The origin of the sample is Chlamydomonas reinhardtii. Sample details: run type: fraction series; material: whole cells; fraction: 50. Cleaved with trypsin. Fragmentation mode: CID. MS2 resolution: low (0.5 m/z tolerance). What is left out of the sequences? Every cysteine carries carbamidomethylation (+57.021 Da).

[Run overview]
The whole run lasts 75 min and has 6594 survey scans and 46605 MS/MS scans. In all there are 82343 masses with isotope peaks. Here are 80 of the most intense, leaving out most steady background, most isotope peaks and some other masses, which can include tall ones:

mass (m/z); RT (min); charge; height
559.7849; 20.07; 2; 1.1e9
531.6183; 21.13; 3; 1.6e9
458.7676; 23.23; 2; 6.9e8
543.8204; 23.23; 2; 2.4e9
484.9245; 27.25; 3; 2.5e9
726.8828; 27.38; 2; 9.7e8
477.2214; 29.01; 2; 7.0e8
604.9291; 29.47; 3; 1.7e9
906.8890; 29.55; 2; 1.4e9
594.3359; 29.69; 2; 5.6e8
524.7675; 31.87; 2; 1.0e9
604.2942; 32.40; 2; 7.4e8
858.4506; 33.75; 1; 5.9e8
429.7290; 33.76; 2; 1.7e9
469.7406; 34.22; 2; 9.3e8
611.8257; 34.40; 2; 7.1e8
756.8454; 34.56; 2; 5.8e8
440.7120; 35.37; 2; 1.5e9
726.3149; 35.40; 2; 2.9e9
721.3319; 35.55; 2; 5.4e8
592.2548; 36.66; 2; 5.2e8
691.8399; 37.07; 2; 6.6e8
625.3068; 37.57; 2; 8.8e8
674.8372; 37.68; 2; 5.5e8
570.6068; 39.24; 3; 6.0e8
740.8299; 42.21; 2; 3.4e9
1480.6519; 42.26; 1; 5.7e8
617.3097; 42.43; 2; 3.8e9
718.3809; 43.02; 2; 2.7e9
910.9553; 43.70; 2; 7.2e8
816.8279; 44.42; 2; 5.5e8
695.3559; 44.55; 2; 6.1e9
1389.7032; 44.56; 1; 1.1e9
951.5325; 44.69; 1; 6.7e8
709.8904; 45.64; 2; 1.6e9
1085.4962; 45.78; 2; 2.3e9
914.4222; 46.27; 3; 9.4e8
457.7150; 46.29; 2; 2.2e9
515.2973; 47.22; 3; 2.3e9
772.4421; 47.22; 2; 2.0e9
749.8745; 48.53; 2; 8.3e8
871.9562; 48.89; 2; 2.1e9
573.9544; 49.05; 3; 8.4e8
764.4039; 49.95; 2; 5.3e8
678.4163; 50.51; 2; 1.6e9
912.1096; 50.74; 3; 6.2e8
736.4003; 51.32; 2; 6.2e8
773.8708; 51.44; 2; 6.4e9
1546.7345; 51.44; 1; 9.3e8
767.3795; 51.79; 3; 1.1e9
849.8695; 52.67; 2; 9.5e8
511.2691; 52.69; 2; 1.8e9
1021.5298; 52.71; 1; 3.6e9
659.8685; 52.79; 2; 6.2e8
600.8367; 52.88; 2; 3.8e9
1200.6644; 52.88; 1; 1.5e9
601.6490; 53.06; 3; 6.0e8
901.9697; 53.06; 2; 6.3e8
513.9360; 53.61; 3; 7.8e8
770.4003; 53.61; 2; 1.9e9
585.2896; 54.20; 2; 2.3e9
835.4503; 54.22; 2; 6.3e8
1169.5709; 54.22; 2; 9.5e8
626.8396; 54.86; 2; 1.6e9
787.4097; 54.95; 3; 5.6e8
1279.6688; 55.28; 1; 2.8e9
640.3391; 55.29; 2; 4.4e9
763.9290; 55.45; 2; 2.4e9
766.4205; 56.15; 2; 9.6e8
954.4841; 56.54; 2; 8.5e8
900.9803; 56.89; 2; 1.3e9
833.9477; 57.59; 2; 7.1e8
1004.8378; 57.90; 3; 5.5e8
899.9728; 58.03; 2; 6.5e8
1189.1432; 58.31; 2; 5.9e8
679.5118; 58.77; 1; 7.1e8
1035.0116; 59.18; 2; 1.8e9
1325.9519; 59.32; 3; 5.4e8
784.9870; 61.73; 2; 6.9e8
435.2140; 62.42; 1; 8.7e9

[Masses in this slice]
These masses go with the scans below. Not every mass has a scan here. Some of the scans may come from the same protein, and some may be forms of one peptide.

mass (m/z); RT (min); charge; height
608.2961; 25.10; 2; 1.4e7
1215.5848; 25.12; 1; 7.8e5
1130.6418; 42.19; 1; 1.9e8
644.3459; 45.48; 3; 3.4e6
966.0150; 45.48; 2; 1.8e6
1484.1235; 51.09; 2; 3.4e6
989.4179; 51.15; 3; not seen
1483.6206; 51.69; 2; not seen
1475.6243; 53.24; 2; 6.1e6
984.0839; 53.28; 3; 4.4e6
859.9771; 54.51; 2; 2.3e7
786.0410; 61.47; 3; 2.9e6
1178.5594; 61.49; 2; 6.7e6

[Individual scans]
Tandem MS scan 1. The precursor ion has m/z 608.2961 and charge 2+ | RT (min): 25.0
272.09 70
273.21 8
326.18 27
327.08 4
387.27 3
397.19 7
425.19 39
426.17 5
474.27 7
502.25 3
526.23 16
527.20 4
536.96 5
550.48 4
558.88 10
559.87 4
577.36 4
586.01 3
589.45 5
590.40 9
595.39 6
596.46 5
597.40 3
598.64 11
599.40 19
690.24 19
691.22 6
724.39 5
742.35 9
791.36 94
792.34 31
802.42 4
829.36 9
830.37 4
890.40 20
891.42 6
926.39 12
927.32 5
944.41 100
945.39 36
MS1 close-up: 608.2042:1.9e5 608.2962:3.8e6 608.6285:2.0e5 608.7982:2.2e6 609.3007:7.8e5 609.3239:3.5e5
Putative peptide: DPLVTSESDPR, 99%
Source protein: Uncharacterized protein (CHLRE_06g261800v5, A0A2K3DMS7)
Ions assigned: [(272.09, "y_2"), (326.18, "b_3"), (387.27, "y_3"), (397.19, "a_4"), (425.19, "b_4"), (426.17, "b_4+i"), (474.27, "y_4"), (502.25, "y_9^2"), (526.23, "b_5"), (527.20, "b_5+i"), (595.39, "b_6-H2O"), (599.40, "p-H2O^2"), (690.24, "y_6"), (691.22, "y_6+i"), (724.39, "b_7-H2O"), (742.35, "b_7"), (791.36, "y_7"), (792.34, "y_7+i"), (829.36, "b_8"), (830.37, "b_8+i"), (890.40, "y_8"), (891.42, "y_8+i"), (926.39, "b_9-H2O"), (927.32, "b_9-H2O+i"), (944.41, "b_9"), (945.39, "b_9+i")]

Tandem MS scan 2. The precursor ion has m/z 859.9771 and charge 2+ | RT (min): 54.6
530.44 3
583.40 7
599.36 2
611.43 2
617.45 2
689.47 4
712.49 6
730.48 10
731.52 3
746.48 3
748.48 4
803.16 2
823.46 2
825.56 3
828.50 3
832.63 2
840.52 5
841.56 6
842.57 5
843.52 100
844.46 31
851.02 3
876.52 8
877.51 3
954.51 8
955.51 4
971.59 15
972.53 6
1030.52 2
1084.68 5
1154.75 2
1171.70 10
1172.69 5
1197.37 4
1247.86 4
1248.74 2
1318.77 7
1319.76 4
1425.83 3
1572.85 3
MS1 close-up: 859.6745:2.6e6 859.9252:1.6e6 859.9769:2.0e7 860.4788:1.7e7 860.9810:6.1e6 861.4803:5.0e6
Putative peptide: TSIVFSLQPGPGQLFK, 99%
Source protein: Uncharacterized protein (CHLRE_06g261800v5, A0A2K3DMS7)
Ions assigned: [(530.44, "b_5-H2O"), (617.45, "b_6-H2O"), (689.47, "y_6"), (730.48, "b_7-H2O"), (731.52, "b_7-H2O+i"), (746.48, "y_7"), (748.48, "b_7"), (825.56, "y_8-H2O"), (843.52, "y_8"), (844.46, "y_8+i"), (851.02, "p-H2O^2"), (876.52, "b_8"), (877.51, "b_8+i"), (954.51, "y_9-NH3"), (971.59, "y_9"), (972.53, "y_9+i"), (1030.52, "b_10"), (1084.68, "y_10"), (1154.75, "y_11-NH3"), (1171.70, "y_11"), (1172.69, "y_11+i"), (1318.77, "y_12"), (1319.76, "y_12+i"), (1425.83, "b_14"), (1572.85, "b_15")]

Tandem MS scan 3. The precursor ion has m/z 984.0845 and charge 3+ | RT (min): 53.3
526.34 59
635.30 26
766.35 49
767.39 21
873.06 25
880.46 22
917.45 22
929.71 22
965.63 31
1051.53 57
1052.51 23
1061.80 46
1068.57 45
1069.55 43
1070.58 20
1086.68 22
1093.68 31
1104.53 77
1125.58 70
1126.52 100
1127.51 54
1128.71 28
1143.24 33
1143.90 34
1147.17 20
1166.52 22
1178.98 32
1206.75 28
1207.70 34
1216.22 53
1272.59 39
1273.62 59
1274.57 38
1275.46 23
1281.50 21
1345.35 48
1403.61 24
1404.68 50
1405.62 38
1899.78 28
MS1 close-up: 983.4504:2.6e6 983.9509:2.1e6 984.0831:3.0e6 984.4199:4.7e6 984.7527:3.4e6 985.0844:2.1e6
Putative peptide: VLGSYPMDTELGTMSSDDPGMMQNMSR, 90%
Source protein: Uncharacterized protein (CHLRE_06g261800v5, A0A2K3DMS7)
Ions assigned: [(526.34, "y_9^2"), (635.30, "y_5"), (766.35, "y_6"), (767.39, "y_6+i"), (873.06, "y_16^2"), (880.46, "y_7-NH3"), (929.71, "y_17^2"), (1051.53, "y_9"), (1052.51, "y_9+i"), (1166.52, "y_10"), (1206.75, "b_11"), (1216.22, "y_22^2"), (1281.50, "y_11"), (1345.35, "b_25^2"), (1899.78, "b_18")]

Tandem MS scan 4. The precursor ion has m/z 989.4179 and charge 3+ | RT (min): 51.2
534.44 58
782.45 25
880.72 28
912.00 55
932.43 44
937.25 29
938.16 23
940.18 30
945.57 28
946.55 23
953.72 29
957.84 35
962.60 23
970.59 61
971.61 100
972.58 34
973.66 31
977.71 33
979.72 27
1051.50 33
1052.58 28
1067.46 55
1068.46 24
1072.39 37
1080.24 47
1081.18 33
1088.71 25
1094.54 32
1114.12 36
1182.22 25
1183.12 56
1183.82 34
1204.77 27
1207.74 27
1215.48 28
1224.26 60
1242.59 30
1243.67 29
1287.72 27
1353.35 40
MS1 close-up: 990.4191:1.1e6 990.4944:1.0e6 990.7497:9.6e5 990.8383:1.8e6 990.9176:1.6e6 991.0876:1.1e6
Compared with scan 3, this peptide measures about 16.00 Da heavier. Moved by the same mass, divided by the ion's charge: that scan's b_25^2 to 1353.35, y_6 to 782.45, y_9 to 1067.46, y_9^2 to 534.44, y_16^2 to 880.72.
Putative peptide: VLGSYPMDTELGTMSSDDPGMM(ox)QNMSR, 65% or VLGSYPMDTELGTMSSDDPGMMQNM(ox)SR, 15% or VLGSYPMDTELGTMSSDDPGM(ox)MQNMSR, 5%
Same sequence; the site is what is uncertain.
Source protein: Uncharacterized protein (CHLRE_06g261800v5, A0A2K3DMS7)
Ions assigned for the leading candidate: [(534.44, "y_9^2"), (782.45, "y_6"), (880.72, "y_16^2"), (937.25, "y_17^2"), (970.59, "y_8"), (1067.46, "y_9"), (1068.46, "y_9+i"), (1215.48, "y_22-NH3^2 or y_22-H2O^2"), (1224.26, "y_22^2"), (1287.72, "b_24^2"), (1353.35, "b_25^2")]

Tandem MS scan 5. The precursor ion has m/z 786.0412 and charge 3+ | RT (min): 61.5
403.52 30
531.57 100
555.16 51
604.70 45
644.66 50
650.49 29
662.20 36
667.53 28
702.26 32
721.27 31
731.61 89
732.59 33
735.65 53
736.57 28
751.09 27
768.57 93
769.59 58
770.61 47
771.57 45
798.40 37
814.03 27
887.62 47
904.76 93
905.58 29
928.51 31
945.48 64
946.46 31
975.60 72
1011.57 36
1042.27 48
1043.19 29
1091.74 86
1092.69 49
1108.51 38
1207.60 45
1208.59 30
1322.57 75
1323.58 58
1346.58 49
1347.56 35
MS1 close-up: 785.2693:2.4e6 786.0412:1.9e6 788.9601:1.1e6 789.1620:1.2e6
Putative peptide: QNFNYMFYVDFVGSLQEVR, 99%
Source protein: Uncharacterized protein (CHLRE_06g261800v5, A0A2K3DMS7)
Ions assigned: [(604.70, "b_9^2"), (662.20, "b_10^2"), (667.53, "b_5"), (731.61, "y_6"), (732.59, "y_6+i"), (735.65, "b_11^2"), (798.40, "b_6"), (887.62, "y_8"), (945.48, "b_7"), (946.46, "b_7+i"), (1042.27, "b_17^2"), (1091.74, "b_18^2"), (1108.51, "b_8"), (1207.60, "b_9"), (1208.59, "b_9+i"), (1322.57, "b_10"), (1323.58, "b_10+i")]

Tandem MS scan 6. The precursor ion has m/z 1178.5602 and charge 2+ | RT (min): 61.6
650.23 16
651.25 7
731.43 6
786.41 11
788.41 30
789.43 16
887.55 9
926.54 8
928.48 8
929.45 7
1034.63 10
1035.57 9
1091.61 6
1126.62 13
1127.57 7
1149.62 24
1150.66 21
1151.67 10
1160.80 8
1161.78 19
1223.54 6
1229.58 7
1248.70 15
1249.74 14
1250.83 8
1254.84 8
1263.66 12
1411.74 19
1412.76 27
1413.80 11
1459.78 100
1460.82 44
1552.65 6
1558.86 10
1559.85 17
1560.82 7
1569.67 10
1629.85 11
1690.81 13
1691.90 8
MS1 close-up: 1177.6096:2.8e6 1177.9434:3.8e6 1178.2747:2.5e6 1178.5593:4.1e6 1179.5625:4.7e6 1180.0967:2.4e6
Putative peptide: QNFNYMFYVDFVGSLQEVR, 99%
Source protein: Uncharacterized protein (CHLRE_06g261800v5, A0A2K3DMS7)
Ions assigned: [(650.23, "b_5-NH3"), (651.25, "b_5-NH3+i"), (731.43, "y_6"), (788.41, "y_7"), (789.43, "y_7+i"), (887.55, "y_8"), (928.48, "b_7-NH3"), (1034.63, "y_9"), (1091.61, "b_8-NH3"), (1149.62, "y_10"), (1150.66, "y_10+i"), (1248.70, "y_11"), (1249.74, "y_11+i"), (1411.74, "y_12"), (1558.86, "y_13")]

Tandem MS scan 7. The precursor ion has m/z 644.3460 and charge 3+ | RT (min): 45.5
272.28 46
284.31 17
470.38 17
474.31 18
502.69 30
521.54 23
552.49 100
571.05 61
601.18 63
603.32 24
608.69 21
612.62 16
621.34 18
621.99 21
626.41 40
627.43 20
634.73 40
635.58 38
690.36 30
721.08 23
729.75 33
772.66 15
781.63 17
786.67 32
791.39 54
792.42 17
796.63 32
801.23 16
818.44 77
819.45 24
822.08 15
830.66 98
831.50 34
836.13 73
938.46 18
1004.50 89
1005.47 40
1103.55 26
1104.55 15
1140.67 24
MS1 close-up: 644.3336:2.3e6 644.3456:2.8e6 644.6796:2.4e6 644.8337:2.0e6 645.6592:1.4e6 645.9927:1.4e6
Against scan 1, the neutral mass is about 715.44 Da heavier. Shared peaks include scan 1's y_2, y_4, y_6, y_7 and y_9^2. Moved by the same mass: that scan's b_4 to 1140.67 (b_10 here).
Putative peptide: FIVLSRDPLVTSESDPR, 99%
Source protein: Uncharacterized protein (CHLRE_06g261800v5, A0A2K3DMS7)
Ions assigned: [(272.28, "y_2"), (474.31, "y_4"), (502.69, "y_9^2"), (521.54, "b_9^2"), (571.05, "b_10^2"), (603.32, "y_5"), (608.69, "y_11^2"), (612.62, "b_11-H2O^2"), (621.34, "b_11^2"), (690.36, "y_6"), (729.75, "b_13^2 or y_13^2"), (786.67, "y_14^2"), (791.39, "y_7"), (792.42, "y_7+i"), (830.66, "b_15^2"), (836.13, "y_15^2"), (1140.67, "b_10")]

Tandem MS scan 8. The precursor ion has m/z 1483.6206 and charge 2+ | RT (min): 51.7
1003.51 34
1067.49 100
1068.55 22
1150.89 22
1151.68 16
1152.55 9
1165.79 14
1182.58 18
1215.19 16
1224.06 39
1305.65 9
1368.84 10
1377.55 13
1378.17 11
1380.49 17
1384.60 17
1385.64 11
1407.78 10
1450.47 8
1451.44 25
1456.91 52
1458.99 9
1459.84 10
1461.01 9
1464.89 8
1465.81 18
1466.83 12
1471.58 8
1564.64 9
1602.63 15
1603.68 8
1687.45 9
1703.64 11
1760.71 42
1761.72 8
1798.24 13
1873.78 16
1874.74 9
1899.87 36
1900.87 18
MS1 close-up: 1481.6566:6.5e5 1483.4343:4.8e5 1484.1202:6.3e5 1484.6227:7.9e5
Putative peptide: VLGSYPMDTELGTMSSDDPGMM(ox)QNMSR, 35% or VLGSYPMDTELGTMSSDDPGM(ox)MQNMSR, 30% or VLGSYPMDTELGTMSSDDPGMMQNM(ox)SR, 25%
Same sequence; the site is what is uncertain.
Source protein: Uncharacterized protein (CHLRE_06g261800v5, A0A2K3DMS7)
Ions assigned for the leading candidate: [(1067.49, "y_9"), (1068.55, "y_9+i"), (1182.58, "y_10"), (1215.19, "y_22-H2O^2"), (1224.06, "y_22^2"), (1305.65, "y_23^2"), (1377.55, "y_25^2"), (1384.60, "y_12"), (1385.64, "y_12+i"), (1471.58, "y_13"), (1564.64, "b_15-H2O"), (1602.63, "y_14"), (1603.68, "y_14+i"), (1703.64, "y_15"), (1760.71, "y_16"), (1761.72, "y_16+i"), (1873.78, "y_17"), (1874.74, "y_17+i"), (1899.87, "b_18"), (1900.87, "b_18+i")]

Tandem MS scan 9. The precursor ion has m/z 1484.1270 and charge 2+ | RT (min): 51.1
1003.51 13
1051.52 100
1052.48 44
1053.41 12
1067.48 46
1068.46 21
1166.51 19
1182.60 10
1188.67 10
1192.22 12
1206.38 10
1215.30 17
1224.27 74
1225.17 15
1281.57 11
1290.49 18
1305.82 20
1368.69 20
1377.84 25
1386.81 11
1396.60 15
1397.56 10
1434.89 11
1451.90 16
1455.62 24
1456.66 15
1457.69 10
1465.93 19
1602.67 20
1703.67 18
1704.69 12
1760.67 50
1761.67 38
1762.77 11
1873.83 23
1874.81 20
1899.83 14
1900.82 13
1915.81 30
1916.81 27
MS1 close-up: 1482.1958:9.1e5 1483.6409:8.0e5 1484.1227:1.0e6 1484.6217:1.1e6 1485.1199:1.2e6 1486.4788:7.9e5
Putative peptide: VLGSYPMDTELGTM(ox)SSDDPGMMQNMSR as its M+1 isotope, 98%
Source protein: Uncharacterized protein (CHLRE_06g261800v5, A0A2K3DMS7)
Ions assigned: [(1051.52, "y_9"), (1052.48, "y_9+i"), (1166.51, "y_10"), (1188.67, "b_11-H2O"), (1224.27, "y_22^2"), (1281.57, "y_11"), (1305.82, "y_23^2"), (1368.69, "y_12 or y_25-H2O^2"), (1377.84, "y_25^2"), (1455.62, "y_13"), (1456.66, "y_13+i"), (1602.67, "y_14"), (1703.67, "y_15"), (1704.69, "y_15+i"), (1760.67, "y_16"), (1761.67, "y_16+i"), (1873.83, "y_17"), (1874.81, "y_17+i"), (1915.81, "b_18"), (1916.81, "b_18+i")]

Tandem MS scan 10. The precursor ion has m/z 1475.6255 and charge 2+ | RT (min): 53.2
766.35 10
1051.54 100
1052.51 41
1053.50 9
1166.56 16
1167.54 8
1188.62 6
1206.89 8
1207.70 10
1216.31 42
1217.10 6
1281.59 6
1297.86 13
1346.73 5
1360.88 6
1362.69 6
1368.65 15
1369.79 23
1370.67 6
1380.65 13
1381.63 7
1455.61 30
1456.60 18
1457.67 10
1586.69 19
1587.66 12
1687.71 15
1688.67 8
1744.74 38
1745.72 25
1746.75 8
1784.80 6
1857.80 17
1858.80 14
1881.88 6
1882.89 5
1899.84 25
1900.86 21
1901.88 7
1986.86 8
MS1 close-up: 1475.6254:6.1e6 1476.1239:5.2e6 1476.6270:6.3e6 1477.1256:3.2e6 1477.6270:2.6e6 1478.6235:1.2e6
Same neutral mass as scan 3, in a different charge state and at about the same time. Shared peaks include that scan's b_18, y_6, y_9, y_10, y_11 and y_22^2.
Putative peptide: VLGSYPMDTELGTMSSDDPGMMQNMSR, 99%
Source protein: Uncharacterized protein (CHLRE_06g261800v5, A0A2K3DMS7)
Ions assigned: [(766.35, "y_6"), (1051.54, "y_9"), (1052.51, "y_9+i"), (1166.56, "y_10"), (1188.62, "b_11-H2O"), (1216.31, "y_22^2"), (1281.59, "y_11"), (1297.86, "y_23^2"), (1346.73, "b_13-H2O"), (1368.65, "y_12"), (1369.79, "y_25^2"), (1455.61, "y_13"), (1456.60, "y_13+i"), (1586.69, "y_14"), (1587.66, "y_14+i"), (1687.71, "y_15"), (1688.67, "y_15+i"), (1744.74, "y_16"), (1745.72, "y_16+i"), (1784.80, "b_17"), (1857.80, "y_17"), (1858.80, "y_17+i"), (1881.88, "b_18-H2O"), (1882.89, "b_18-H2O+i"), (1899.84, "b_18"), (1900.86, "b_18+i"), (1986.86, "y_18")]

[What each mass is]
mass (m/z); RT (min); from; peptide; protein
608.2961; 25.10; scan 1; DPLVTSESDPR; Uncharacterized protein (A0A2K3DMS7)
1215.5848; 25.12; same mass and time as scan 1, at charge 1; DPLVTSESDPR; Uncharacterized protein (A0A2K3DMS7)
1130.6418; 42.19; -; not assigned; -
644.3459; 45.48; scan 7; FIVLSRDPLVTSESDPR; Uncharacterized protein (A0A2K3DMS7)
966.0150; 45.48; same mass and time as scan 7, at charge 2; FIVLSRDPLVTSESDPR; Uncharacterized protein (A0A2K3DMS7)
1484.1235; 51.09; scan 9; VLGSYPMDTELGTM(ox)SSDDPGMMQNMSR as its M+1 isotope; Uncharacterized protein (A0A2K3DMS7)
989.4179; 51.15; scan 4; VLGSYPMDTELGTMSSDDPGMM(ox)QNMSR (site uncertain); Uncharacterized protein (A0A2K3DMS7)
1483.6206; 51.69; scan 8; VLGSYPMDTELGTMSSDDPGMM(ox)QNMSR (site uncertain); Uncharacterized protein (A0A2K3DMS7)
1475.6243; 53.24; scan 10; VLGSYPMDTELGTMSSDDPGMMQNMSR; Uncharacterized protein (A0A2K3DMS7)
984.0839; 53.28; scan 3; VLGSYPMDTELGTMSSDDPGMMQNMSR; Uncharacterized protein (A0A2K3DMS7)
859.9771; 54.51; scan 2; TSIVFSLQPGPGQLFK; Uncharacterized protein (A0A2K3DMS7)
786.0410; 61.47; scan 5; QNFNYMFYVDFVGSLQEVR; Uncharacterized protein (A0A2K3DMS7)
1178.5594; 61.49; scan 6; QNFNYMFYVDFVGSLQEVR; Uncharacterized protein (A0A2K3DMS7)

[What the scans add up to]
- Scans 1, 2, 3, 4, 5, 6, 7, 8, 9 and 10: 5 peptides of Uncharacterized protein (CHLRE_06g261800v5, A0A2K3DMS7). These scans cover residues 237-253, 257-272, 311-329 and 346-372 of its 374 residues.